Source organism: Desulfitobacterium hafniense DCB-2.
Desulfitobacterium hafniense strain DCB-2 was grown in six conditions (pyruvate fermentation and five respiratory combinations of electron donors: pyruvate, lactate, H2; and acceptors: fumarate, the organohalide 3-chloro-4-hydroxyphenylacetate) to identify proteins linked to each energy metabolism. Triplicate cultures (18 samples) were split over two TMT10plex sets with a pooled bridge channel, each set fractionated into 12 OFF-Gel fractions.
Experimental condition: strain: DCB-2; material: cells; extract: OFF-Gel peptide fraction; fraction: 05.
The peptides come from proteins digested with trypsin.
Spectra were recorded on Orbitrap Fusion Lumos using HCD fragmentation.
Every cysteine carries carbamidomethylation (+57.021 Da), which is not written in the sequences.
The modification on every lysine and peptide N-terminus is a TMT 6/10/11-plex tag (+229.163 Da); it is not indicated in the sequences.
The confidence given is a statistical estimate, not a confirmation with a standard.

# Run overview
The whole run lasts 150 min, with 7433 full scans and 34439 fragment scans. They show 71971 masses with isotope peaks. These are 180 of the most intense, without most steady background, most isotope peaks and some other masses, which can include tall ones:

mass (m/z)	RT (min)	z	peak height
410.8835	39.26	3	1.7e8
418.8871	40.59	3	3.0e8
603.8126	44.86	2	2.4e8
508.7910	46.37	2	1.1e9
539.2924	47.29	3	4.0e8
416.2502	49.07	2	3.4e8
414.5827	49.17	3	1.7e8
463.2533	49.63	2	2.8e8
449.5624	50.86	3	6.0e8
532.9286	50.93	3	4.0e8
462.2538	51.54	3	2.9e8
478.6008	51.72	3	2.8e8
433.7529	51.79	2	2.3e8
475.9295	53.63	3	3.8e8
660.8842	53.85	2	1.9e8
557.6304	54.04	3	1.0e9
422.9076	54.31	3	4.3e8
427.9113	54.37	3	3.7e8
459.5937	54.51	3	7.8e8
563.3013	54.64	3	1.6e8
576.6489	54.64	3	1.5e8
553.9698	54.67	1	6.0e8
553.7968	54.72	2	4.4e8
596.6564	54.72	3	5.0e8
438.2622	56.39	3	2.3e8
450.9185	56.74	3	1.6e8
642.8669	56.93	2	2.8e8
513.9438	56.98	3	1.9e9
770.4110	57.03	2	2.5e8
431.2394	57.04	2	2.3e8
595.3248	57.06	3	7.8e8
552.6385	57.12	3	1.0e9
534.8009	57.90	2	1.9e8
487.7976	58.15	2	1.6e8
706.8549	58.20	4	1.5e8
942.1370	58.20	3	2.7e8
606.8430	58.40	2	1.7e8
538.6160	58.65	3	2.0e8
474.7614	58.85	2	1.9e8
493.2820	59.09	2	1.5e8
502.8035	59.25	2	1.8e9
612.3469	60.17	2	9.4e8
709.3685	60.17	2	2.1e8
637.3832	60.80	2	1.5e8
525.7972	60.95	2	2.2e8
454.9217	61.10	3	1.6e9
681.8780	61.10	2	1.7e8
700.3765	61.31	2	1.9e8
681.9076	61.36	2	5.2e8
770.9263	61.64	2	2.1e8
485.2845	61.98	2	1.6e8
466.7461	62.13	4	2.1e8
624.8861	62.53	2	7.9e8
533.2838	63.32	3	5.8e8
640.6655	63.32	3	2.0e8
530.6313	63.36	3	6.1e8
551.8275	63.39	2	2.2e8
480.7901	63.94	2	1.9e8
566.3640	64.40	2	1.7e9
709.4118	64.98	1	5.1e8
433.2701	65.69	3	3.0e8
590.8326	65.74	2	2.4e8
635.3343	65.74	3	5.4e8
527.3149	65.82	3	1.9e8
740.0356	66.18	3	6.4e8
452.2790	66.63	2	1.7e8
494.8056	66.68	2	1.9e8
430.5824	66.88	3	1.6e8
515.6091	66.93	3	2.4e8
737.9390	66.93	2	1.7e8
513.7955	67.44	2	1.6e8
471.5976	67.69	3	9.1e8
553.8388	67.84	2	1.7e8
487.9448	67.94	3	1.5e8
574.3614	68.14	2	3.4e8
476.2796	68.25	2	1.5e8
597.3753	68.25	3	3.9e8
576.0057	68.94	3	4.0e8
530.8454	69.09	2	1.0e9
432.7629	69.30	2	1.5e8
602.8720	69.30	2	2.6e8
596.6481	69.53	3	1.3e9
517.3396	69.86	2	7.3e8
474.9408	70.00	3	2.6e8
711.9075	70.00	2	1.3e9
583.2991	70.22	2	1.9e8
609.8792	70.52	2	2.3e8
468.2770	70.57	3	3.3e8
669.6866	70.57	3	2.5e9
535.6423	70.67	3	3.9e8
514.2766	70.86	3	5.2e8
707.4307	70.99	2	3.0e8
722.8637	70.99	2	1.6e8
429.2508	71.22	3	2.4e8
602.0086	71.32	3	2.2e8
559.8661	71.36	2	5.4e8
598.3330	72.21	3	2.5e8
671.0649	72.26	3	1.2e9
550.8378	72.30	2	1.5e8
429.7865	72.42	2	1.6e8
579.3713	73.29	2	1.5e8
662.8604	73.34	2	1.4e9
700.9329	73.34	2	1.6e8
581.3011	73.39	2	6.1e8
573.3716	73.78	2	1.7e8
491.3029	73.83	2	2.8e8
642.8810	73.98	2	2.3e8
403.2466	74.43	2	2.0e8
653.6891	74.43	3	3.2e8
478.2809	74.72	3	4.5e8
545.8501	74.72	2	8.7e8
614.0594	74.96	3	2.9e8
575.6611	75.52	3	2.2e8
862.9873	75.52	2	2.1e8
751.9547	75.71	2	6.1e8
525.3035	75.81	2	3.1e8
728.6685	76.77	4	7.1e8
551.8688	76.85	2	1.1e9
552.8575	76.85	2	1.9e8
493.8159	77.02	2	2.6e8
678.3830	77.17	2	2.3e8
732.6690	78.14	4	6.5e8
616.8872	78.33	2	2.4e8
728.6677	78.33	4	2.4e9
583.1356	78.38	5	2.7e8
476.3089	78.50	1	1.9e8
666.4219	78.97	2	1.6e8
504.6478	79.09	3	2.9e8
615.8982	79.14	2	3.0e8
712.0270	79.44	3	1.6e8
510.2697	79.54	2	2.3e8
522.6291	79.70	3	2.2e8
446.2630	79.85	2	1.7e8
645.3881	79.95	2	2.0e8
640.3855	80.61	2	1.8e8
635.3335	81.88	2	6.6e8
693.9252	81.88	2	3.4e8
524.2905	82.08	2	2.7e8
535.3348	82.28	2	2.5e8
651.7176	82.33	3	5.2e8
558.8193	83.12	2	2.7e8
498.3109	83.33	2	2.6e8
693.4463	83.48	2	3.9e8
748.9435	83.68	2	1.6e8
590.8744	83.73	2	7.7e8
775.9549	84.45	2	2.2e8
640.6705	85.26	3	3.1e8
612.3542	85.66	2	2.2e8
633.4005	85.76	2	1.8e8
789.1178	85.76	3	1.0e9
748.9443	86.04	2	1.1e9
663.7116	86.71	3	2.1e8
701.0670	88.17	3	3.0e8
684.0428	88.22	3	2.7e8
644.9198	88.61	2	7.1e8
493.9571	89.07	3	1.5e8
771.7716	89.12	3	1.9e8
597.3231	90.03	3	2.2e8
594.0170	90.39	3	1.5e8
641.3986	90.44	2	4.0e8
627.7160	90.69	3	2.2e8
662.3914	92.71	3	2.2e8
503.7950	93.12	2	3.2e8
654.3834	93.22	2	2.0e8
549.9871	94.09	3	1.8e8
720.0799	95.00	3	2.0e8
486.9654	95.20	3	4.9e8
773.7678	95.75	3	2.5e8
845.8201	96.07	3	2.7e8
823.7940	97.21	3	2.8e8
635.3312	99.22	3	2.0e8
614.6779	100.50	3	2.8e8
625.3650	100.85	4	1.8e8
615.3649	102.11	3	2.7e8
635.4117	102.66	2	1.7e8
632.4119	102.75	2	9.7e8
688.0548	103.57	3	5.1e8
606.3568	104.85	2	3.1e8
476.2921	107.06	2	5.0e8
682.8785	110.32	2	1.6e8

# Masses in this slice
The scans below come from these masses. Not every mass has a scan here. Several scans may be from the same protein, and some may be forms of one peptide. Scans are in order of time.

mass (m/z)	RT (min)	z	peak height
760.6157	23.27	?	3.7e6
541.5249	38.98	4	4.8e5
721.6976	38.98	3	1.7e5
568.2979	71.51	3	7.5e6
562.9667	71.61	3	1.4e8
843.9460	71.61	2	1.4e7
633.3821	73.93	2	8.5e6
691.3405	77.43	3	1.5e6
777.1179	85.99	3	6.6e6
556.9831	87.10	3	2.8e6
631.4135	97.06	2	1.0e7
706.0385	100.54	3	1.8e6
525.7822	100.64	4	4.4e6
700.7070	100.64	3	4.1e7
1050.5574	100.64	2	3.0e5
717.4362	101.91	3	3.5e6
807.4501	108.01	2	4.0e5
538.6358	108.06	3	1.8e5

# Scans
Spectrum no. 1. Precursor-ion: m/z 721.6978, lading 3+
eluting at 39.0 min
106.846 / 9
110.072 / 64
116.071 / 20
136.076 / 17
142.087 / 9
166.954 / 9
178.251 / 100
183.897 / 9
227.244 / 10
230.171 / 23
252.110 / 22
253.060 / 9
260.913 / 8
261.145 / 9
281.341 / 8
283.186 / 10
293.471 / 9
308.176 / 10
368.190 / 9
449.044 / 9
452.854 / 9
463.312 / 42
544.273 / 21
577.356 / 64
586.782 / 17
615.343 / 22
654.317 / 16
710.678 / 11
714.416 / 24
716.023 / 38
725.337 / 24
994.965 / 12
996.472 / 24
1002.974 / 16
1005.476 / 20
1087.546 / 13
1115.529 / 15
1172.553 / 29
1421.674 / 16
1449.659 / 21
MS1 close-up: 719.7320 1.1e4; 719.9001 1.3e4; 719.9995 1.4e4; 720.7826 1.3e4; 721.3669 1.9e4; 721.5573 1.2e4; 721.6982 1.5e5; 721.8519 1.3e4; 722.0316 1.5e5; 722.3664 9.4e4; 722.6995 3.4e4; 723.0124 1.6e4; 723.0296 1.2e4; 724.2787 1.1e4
What each peak is: y2 +SK 463.312; y3 +N 577.356; y4 +H 714.416; b3 +NRD 615.343; b3++ 308.176; b7 1115.529; b8 +G 1172.553; b8++ 586.782; b10 +YN 1449.659; b10++ 725.337; a7 1087.546; a10 1421.674; prec-NH3+++ 716.023; int(NH) 252.110; immonium H 110.072; immonium Y 136.076; whole tag 230.171
Candidate sequences: {"NRDEQNEGYNHNSK": 0.90}
Source protein: Reductive dehalogenase (Dhaf_0711, B8FVY9)

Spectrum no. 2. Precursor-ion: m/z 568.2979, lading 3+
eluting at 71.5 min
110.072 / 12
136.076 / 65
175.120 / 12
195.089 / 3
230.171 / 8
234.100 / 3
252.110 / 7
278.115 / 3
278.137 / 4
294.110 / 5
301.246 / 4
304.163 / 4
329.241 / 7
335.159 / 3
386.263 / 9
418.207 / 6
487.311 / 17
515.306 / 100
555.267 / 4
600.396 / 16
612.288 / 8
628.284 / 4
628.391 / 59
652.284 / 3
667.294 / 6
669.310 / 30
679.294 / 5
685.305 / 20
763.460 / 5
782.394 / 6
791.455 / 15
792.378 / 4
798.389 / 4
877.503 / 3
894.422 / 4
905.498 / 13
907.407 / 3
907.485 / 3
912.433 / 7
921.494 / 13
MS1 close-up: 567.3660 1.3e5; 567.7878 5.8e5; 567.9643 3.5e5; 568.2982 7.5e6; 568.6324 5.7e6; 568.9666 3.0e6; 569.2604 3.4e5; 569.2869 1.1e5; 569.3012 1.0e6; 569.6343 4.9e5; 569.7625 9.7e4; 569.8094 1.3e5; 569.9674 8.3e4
What each peak is: no assignments
Candidate sequences: no peptide assigned

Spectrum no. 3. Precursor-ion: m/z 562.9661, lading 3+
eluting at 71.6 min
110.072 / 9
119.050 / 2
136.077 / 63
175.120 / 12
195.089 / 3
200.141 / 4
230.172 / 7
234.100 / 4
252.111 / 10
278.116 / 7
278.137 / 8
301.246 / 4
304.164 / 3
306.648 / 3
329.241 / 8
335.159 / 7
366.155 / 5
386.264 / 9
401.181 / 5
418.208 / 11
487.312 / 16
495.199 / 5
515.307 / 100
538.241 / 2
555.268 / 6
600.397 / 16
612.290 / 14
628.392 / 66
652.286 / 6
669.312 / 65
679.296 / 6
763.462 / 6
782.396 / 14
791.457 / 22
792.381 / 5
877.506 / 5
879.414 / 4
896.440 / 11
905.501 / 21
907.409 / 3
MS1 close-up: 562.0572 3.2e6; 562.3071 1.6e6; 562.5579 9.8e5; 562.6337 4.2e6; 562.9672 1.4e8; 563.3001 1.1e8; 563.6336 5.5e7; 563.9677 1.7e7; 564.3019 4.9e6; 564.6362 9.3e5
What each peak is: y1 +R 175.120; y2 +E 304.164; y3 +N 418.208; y4 +H 555.268; y4++ 278.137; y5 +G 612.290; y5++ 306.648; y6 +G 669.312; y6++ 335.159; y7 +I 782.396; y8 +N 896.440; b1 +V 329.241; b2 +G 386.264; b3 +E 515.307; b4 +I 628.392; b5 +Y 791.457; b6 +N 905.501; y3-NH3 401.181; y4-NH3 538.241; y6-NH3 652.286; y8-NH3 879.414; a1 301.246; a3 487.312; a4 600.397; a5 763.462; a6 877.506; int(GH) 195.089; int(HN) 252.111; int(YN) 278.116; int(GGHN) 366.155; immonium H 110.072; immonium Y 136.077; whole tag 230.172
Candidate sequences: {"VGEIYNIGGHNER": 0.99}
Source protein: dTDP-glucose 4,6-dehydratase (Dhaf_4468, B8FVR9)

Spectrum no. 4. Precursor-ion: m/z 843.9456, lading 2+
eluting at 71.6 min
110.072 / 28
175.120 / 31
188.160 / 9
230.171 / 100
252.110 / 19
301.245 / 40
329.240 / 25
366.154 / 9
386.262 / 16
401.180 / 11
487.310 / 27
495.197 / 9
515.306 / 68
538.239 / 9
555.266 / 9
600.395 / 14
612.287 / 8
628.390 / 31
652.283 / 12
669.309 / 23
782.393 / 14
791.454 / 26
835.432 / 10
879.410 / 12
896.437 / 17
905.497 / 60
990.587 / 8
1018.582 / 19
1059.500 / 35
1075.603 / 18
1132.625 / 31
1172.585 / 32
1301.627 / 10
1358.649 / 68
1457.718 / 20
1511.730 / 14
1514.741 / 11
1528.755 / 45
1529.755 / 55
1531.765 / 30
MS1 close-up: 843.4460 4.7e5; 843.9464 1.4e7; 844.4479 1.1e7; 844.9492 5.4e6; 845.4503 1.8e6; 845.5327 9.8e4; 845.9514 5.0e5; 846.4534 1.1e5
The same neutral mass as scan 3, in a different charge state and at about the same time. Shared peaks include that scan's b5, b6, y1, y4, y5, y6, y7 and y8.
What each peak is: y1 +R 175.120; y4 +HNE 555.266; y5 +G 612.287; y6 +G 669.309; y7 +I 782.393; y8 +N 896.437; y9 +Y 1059.500; y10 +I 1172.585; y11 +E 1301.627; y12 +G 1358.649; b1 +V 329.240; b2 +G 386.262; b3 +E 515.306; b4 +I 628.390; b5 +Y 791.454; b6 +N 905.497; b7 +I 1018.582; b8 +G 1075.603; b9 +G 1132.625; y3-NH3 401.180; y4-NH3 538.239; y6-NH3 652.283; y8-NH3 879.410; a1 301.245; a3 487.310; a4 600.395; a7 990.587; prec-NH3++ 835.432; int(HN) 252.110; int(GGHN) 366.154; immonium H 110.072; whole tag 230.171
Candidate sequences: {"VGEIYNIGGHNER": 0.99}
Source protein: dTDP-glucose 4,6-dehydratase (Dhaf_4468, B8FVR9)

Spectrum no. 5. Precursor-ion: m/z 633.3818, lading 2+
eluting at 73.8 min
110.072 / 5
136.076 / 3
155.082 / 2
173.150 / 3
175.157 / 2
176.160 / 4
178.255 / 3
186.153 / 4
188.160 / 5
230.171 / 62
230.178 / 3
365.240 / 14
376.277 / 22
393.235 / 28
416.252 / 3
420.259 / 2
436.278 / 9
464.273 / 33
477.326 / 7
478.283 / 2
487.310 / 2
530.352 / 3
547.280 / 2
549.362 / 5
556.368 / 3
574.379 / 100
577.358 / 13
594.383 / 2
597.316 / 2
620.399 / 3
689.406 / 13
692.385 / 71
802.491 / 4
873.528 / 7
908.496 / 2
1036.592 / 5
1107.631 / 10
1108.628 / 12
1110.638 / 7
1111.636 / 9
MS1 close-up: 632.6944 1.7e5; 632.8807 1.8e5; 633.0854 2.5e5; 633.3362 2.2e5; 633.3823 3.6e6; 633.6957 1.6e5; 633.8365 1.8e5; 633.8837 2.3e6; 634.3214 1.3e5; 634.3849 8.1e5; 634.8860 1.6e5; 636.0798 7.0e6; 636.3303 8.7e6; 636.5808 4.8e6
What each peak is: y1 +K 376.277; y2 +T 477.326; y3 +P 574.379; y4 +D 689.406; y5 +I 802.491; y6 +A 873.528; b1 +Y 393.235; b2 +A 464.273; b3 +I 577.358; b4 +D 692.385; y3-H2O 556.368; a1 365.240; a2 436.278; a3 549.362; immonium Y 136.076; whole tag 230.171
Candidate sequences: {"YAIDPTK": 0.99}
Source protein: dTDP-glucose 4,6-dehydratase (Dhaf_4468, B8FVR9)

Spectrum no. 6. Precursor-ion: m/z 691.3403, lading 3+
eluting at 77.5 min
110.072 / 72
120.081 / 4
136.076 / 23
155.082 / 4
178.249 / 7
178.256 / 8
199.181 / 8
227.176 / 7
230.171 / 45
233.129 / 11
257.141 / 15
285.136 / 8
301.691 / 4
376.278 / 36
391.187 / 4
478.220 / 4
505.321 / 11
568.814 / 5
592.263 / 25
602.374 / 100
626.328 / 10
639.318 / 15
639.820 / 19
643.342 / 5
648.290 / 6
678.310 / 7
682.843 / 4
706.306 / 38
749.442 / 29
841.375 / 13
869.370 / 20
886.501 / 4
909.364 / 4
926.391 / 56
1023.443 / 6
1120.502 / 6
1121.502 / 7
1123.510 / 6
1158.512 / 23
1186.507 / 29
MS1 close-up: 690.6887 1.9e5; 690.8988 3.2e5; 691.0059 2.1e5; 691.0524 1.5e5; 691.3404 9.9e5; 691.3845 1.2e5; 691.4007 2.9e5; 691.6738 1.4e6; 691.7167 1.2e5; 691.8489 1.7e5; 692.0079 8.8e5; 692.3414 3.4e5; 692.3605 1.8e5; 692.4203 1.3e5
What each peak is: y1 +K 376.278; y2 +E 505.321; y3 +P 602.374; y3++ 301.691; y4 +F 749.442; y5 +H 886.501; b3 +CSN[Deamidated] 592.263; b4 +N 706.306; b5 +Y 869.370; b6 +G 926.391; b7 +P 1023.443; b8 +Y 1186.507; b6-NH3 909.364; a4 678.310; a5 841.375; a8 1158.512; int(GP) 155.082; int(HF-CO) 257.141; int(HF) 285.136; immonium H 110.072; immonium F 120.081; immonium Y 136.076; whole tag 230.171
Candidate sequences: {"CSN[Deamidated]NYGPYHFPEK": 0.70, "something unlisted": 0.30}
Source protein: dTDP-glucose 4,6-dehydratase (Dhaf_4468, B8FVR9), if the peptide is right

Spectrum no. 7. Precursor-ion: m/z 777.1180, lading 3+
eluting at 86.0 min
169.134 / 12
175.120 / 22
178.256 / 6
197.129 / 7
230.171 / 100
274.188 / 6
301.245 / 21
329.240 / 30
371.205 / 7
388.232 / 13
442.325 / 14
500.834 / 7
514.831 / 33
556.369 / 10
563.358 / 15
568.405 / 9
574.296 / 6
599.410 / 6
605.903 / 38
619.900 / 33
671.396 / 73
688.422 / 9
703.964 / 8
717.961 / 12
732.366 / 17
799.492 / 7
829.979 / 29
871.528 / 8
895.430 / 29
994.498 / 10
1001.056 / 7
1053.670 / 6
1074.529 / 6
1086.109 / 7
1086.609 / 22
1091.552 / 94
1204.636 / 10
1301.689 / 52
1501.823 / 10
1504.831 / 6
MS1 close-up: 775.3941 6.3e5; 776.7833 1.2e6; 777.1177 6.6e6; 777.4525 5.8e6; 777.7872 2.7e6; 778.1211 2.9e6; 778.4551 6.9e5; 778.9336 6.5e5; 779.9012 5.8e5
What each peak is: y1 +R 175.120; y2 +V 274.188; y3 +N 388.232; y5 +GE 574.296; y7 +GT 732.366; y8 +Y 895.430; y9 +V 994.498; y10 +P 1091.552; y11 +L 1204.636; y12 +P 1301.689; y13++ +K 829.979; y16++ +LND 1001.056; b1 +V 329.240; b2 +L 442.325; b3 +N 556.369; b4 +D 671.396; b5++ +K 514.831; b6++ +P 563.358; b7++ +L 619.900; b9++ +PV 717.961; b10++ +Y 799.492; y3-NH3 371.205; y10-NH3 1074.529; a1 301.245; int(PV-CO) 169.134; int(PV) 197.129; int(KPL) 568.405; whole tag 230.171
Candidate sequences: {"VLNDKPLPVYGTGENVR": 0.99}
Source protein: dTDP-glucose 4,6-dehydratase (Dhaf_4468, B8FVR9)

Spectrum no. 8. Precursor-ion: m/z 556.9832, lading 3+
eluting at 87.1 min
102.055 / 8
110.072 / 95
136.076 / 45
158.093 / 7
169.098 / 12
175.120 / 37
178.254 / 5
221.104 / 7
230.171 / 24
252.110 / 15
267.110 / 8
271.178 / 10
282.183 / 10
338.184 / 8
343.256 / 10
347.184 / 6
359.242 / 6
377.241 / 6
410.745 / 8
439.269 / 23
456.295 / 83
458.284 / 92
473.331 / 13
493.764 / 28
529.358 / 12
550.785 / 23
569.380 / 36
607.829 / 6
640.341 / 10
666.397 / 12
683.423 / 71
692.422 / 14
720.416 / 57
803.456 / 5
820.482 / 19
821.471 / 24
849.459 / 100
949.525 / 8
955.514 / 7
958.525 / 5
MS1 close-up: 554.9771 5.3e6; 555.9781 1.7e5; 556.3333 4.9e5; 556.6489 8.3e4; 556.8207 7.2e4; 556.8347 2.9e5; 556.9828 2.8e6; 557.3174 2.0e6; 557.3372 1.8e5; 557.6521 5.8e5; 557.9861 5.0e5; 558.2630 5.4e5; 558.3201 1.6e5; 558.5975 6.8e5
What each peak is: y1 +R 175.120; y3 +AI 359.242; y4 +P 456.295; y5 +L 569.380; y6 +N 683.423; y7 +H 820.482; y7++ 410.745; y8 +E 949.525; b1 +L 343.256; b2 +D 458.284; b4 +VY 720.416; b5 +E 849.459; b6++ +H 493.764; b7++ +N 550.785; y1-NH3 158.093; y2-NH3 271.178; y4-NH3 439.269; y6-NH3 666.397; y7-NH3 803.456; a3 529.358; a4 692.422; a5 821.471; int(PA) 169.098; int(HN) 252.110; int(EH) 267.110; int(LPA) 282.183; immonium E 102.055; immonium H 110.072; immonium Y 136.076; whole tag 230.171
Candidate sequences: {"LDVYEHNLPAIR": 0.99}
Source protein: GCN5-related N-acetyltransferase (Dhaf_2092, B8FRZ0)

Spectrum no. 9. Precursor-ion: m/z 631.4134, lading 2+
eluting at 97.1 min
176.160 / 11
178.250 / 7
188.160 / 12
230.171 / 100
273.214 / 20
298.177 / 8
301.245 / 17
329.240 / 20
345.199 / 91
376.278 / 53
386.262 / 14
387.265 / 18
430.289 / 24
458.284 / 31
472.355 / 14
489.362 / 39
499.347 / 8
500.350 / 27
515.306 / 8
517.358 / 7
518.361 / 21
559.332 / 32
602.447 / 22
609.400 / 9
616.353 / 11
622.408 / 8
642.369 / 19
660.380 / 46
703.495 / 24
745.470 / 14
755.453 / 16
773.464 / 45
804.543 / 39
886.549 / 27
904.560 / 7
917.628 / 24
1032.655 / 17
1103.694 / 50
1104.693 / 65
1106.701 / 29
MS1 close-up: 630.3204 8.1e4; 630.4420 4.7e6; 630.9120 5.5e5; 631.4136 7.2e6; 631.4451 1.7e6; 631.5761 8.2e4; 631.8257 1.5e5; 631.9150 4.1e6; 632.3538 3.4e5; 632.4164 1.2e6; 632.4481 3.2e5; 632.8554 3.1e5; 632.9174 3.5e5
What each peak is: y1 +K 376.278; y2 +L 489.362; y3 +L 602.447; y4 +T 703.495; y5 +T 804.543; y6 +I 917.628; b1 +D 345.199; b2 +I 458.284; b3 +T 559.332; b4 +T 660.380; b5 +L 773.464; b6 +L 886.549; b4-H2O 642.369; b5-H2O 755.453; a2 430.289; a5 745.470; prec-H2O++ 622.408; whole tag 230.171
Candidate sequences: {"DITTLLK": 0.99}
Source protein: Adenine phosphoribosyltransferase (apt, B8FQU0)

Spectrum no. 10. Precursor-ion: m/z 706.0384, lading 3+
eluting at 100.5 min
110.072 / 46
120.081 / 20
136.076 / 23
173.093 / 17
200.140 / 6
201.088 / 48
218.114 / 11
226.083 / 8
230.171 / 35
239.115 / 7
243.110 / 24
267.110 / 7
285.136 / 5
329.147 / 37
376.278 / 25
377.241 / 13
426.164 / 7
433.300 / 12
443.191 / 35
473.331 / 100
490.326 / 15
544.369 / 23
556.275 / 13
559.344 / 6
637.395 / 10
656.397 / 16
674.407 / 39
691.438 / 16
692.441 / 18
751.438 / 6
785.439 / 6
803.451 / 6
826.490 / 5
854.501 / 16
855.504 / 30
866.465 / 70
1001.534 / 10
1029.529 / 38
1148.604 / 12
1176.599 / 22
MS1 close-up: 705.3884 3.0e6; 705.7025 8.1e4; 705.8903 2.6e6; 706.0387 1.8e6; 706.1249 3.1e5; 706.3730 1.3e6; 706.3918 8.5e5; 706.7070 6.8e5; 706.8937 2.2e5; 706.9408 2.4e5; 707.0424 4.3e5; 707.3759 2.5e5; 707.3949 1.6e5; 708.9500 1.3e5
What each peak is: y1 +K 376.278; y2 +G 433.300; y4 +P[Oxidation]Q 674.407; y5 +E 803.451; b1 +F 377.241; b2 +I 490.326; b3 +F 637.395; b4 +N 751.438; b5 +D 866.465; b6 +Y 1029.529; b7 +F 1176.599; y4-H2O 656.397; y5-H2O 785.439; a6 1001.534; a7 1148.604; int(HE-CO) 239.115; int(HE) 267.110; int(FH) 285.136; immonium H 110.072; immonium F 120.081; immonium Y 136.076; whole tag 230.171
Candidate sequences: {"FIFNDYFHEP[Oxidation]QGK": 0.65, "something unlisted": 0.35}
Source protein: Cupin 2 conserved barrel domain protein (Dhaf_2888, B8FXJ2), if the peptide is right

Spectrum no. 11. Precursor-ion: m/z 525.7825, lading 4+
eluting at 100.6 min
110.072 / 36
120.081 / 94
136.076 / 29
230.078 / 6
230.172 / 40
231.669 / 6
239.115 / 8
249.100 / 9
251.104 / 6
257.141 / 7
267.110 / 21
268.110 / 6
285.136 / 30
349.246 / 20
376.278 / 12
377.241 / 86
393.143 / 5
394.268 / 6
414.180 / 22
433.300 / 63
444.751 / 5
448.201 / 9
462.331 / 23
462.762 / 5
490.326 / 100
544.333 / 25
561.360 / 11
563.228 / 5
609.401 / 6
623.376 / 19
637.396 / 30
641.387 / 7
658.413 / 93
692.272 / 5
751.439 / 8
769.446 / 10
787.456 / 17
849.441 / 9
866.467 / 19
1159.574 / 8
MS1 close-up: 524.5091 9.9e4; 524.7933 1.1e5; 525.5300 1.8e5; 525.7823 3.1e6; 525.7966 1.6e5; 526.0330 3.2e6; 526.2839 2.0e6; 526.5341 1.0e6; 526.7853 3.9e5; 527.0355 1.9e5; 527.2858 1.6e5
What each peak is: y1 +K 376.278; y2 +G 433.300; y3 +Q 561.360; y4 +P 658.413; y5 +E 787.456; y6++ +H 462.762; b1 +F 377.241; b2 +I 490.326; b3 +F 637.396; b4 +N 751.439; b5 +D 866.467; y3-NH3 544.333; y4-NH3 641.387; y5-H2O 769.446; b5-NH3 849.441; b7-NH3 1159.574; a1 349.246; a2 462.331; a3 609.401; int(ND) 230.078; int(HE-CO) 239.115; int(HE-H2O) 249.100; int(FH-CO) 257.141; int(HE) 267.110; int(FH) 285.136; int(NDY) 393.143; int(FHE) 414.180; int(YFH) 448.201; int(DYFH) 563.228; immonium H 110.072; immonium F 120.081; immonium Y 136.076; whole tag 230.172
Candidate sequences: {"FIFNDYFHEPQGK": 0.99}
Source protein: Cupin 2 conserved barrel domain protein (Dhaf_2888, B8FXJ2)

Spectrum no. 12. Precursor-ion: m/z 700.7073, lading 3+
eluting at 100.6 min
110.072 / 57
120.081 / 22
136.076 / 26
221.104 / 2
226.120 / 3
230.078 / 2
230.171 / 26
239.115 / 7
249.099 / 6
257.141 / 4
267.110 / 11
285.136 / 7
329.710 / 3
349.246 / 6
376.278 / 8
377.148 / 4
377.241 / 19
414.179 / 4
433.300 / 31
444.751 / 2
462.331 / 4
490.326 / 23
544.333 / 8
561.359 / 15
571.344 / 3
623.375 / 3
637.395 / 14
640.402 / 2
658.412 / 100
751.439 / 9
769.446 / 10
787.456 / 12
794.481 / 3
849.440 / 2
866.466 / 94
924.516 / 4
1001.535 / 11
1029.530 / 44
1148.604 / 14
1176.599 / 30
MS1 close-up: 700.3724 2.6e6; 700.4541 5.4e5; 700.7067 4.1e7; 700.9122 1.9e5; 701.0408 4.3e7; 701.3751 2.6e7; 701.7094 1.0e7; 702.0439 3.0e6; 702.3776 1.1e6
The same neutral mass as scan 11, in a different charge state and at about the same time. Shared peaks include that scan's b3, b4, b5, y1, y2, y3, y4 and y5.
What each peak is: y1 +K 376.278; y2 +G 433.300; y3 +Q 561.359; y4 +P 658.412; y4++ 329.710; y5 +E 787.456; y6 +H 924.516; b1 +F 377.241; b2 +I 490.326; b3 +F 637.395; b4 +N 751.439; b5 +D 866.466; b6 +Y 1029.530; b7 +F 1176.599; y3-NH3 544.333; y4-H2O 640.402; y5-H2O 769.446; b5-NH3 849.440; a1 349.246; a2 462.331; a6 1001.535; a7 1148.604; int(PQ) 226.120; int(ND) 230.078; int(HE-CO) 239.115; int(HE-H2O) 249.099; int(FH-CO) 257.141; int(HE) 267.110; int(FH) 285.136; int(FND) 377.148; int(FHE) 414.179; immonium H 110.072; immonium F 120.081; immonium Y 136.076; whole tag 230.171
Candidate sequences: {"FIFNDYFHEPQGK": 0.99}
Source protein: Cupin 2 conserved barrel domain protein (Dhaf_2888, B8FXJ2)

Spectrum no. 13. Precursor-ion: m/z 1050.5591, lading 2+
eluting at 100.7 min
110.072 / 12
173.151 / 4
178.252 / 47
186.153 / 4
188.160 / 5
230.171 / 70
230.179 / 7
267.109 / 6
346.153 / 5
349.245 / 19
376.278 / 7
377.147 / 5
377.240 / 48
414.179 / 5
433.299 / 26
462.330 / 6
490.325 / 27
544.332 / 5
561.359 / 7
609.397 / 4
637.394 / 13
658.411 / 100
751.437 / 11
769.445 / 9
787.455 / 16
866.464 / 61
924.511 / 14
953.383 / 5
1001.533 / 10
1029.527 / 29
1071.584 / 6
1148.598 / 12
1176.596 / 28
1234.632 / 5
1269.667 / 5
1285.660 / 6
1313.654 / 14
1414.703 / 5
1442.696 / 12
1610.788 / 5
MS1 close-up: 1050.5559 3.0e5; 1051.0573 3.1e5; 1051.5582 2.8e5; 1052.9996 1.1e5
Same neutral mass as scan 11, at another charge and at about the same time. The peaks in common include that scan's b3, b4, b5, y1, y2, y3, y4 and y5.
What each peak is: y1 +K 376.278; y2 +G 433.299; y3 +Q 561.359; y4 +P 658.411; y5 +E 787.455; y6 +H 924.511; y7 +F 1071.584; y11 1610.788; b1 +F 377.240; b2 +I 490.325; b3 +F 637.394; b4 +N 751.437; b5 +D 866.464; b6 +Y 1029.527; b7 +F 1176.596; b8 +H 1313.654; b9 +E 1442.696; y3-NH3 544.332; y5-H2O 769.445; a1 349.245; a2 462.330; a3 609.397; a6 1001.533; a7 1148.598; a8 1285.660; a9 1414.703; int(HE) 267.109; int(FND) 377.147; int(FHE) 414.179; immonium H 110.072; whole tag 230.171
Candidate sequences: {"FIFNDYFHEPQGK": 0.99}
Source protein: Cupin 2 conserved barrel domain protein (Dhaf_2888, B8FXJ2)

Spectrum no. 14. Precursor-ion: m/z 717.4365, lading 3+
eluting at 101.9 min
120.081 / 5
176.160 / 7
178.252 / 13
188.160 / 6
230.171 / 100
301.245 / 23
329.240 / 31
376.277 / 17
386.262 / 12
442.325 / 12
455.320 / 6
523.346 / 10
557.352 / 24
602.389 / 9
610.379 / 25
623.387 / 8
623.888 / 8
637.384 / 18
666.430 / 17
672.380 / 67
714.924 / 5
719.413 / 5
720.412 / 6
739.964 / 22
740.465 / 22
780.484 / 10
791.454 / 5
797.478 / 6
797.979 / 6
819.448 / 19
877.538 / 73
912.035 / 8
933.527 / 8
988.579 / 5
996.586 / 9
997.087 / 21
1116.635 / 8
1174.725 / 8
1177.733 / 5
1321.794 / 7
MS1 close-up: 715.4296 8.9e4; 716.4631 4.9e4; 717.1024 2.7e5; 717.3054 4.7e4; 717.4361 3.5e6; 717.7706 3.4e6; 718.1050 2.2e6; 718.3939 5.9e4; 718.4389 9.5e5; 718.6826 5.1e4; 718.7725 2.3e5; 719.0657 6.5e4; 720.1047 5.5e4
What each peak is: y1 +K 376.277; y2 +F 523.346; y3 +S 610.379; y5 +GI 780.484; y6 +P 877.538; y8++ +PK 666.430; y9++ +F 739.964; y10++ +D 797.478; b1 +V 329.240; b2 +I 442.325; b3 +D 557.352; b4 +D 672.380; b5 +F 819.448; b7++ +PK 637.384; a1 301.245; a5 791.454; int(PK) 455.320; int(FPK) 602.389; immonium F 120.081; whole tag 230.171; y9++ iso1 740.465; y10++ iso1 797.979
Candidate sequences: {"VIDDFPKPGISFK": 0.99}
Source protein: Adenine phosphoribosyltransferase (apt, B8FQU0)

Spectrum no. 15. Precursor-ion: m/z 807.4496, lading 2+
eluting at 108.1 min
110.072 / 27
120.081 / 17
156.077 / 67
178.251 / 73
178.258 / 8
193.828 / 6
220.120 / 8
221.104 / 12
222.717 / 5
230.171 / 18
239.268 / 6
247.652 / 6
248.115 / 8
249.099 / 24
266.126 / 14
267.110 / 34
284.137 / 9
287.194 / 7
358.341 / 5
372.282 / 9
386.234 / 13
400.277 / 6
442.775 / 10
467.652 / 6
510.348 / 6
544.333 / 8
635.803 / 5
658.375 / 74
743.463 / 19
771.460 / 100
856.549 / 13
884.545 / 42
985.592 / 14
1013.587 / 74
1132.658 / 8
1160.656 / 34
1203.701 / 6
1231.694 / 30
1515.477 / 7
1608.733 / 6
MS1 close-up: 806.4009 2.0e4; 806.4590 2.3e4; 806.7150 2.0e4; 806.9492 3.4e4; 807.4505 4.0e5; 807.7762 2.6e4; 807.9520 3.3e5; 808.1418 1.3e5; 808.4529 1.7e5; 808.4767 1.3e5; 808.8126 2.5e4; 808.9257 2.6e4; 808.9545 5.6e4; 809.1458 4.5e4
What each peak is: y1 +H 156.077; y2 +Q 284.137; b1 +G 287.194; b2 +I 400.277; b4 +GS 544.333; b5 +N 658.375; b6 +L 771.460; b7 +I 884.545; b8 +E 1013.587; b9 +F 1160.656; b10 +A 1231.694; y2-H2O 266.126; y2-NH3 267.110; a2 372.282; a6 743.463; a7 856.549; a8 985.592; a9 1132.658; a10 1203.701; immonium H 110.072; immonium F 120.081; whole tag 230.171
Candidate sequences: {"GIGSNLIEFAVQH": 0.99}
Source protein: GCN5-related N-acetyltransferase (Dhaf_2092, B8FRZ0)

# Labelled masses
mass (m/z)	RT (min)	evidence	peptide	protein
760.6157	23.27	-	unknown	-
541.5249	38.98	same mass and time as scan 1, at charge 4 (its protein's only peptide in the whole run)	NRDEQNEGYNHNSK	Reductive dehalogenase (B8FVY9) (rests on one peptide)
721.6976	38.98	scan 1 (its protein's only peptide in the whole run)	NRDEQNEGYNHNSK	Reductive dehalogenase (B8FVY9) (rests on one peptide)
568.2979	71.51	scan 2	unknown	-
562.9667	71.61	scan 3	VGEIYNIGGHNER	dTDP-glucose 4,6-dehydratase (B8FVR9)
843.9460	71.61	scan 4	VGEIYNIGGHNER	dTDP-glucose 4,6-dehydratase (B8FVR9)
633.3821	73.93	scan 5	YAIDPTK	dTDP-glucose 4,6-dehydratase (B8FVR9)
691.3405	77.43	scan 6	CSN[Deamidated]NYGPYHFPEK (uncertain)	dTDP-glucose 4,6-dehydratase (B8FVR9), if the peptide is right
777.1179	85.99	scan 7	VLNDKPLPVYGTGENVR	dTDP-glucose 4,6-dehydratase (B8FVR9)
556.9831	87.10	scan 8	LDVYEHNLPAIR	GCN5-related N-acetyltransferase (B8FRZ0)
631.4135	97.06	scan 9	DITTLLK	apt
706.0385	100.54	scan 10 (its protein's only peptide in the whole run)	FIFNDYFHEP[Oxidation]QGK (uncertain)	Cupin 2 conserved barrel domain protein (B8FXJ2), if the peptide is right (rests on one peptide)
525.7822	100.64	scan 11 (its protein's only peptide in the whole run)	FIFNDYFHEPQGK	Cupin 2 conserved barrel domain protein (B8FXJ2) (rests on one peptide)
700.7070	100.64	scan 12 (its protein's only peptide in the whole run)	FIFNDYFHEPQGK	Cupin 2 conserved barrel domain protein (B8FXJ2) (rests on one peptide)
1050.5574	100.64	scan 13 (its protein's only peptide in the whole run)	FIFNDYFHEPQGK	Cupin 2 conserved barrel domain protein (B8FXJ2) (rests on one peptide)
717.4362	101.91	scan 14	VIDDFPKPGISFK	apt
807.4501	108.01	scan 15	GIGSNLIEFAVQH	GCN5-related N-acetyltransferase (B8FRZ0)
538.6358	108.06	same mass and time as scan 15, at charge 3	GIGSNLIEFAVQH	GCN5-related N-acetyltransferase (B8FRZ0)

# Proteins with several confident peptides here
- Scans 3, 4, 5 and 7: 3 peptides of dTDP-glucose 4,6-dehydratase (Dhaf_4468, B8FVR9). These scans cover residues 201-217, 238-250 and 281-287 of its 337 residues. Scan 6 may belong here too.
- Scans 8 and 15: 2 peptides of GCN5-related N-acetyltransferase (Dhaf_2092, B8FRZ0). These scans cover residues 109-121 and 132-143 of its 175 residues.
- Scans 9 and 14: 2 peptides of Adenine phosphoribosyltransferase (apt, B8FQU0). These scans cover residues 9-28 of its 170 residues.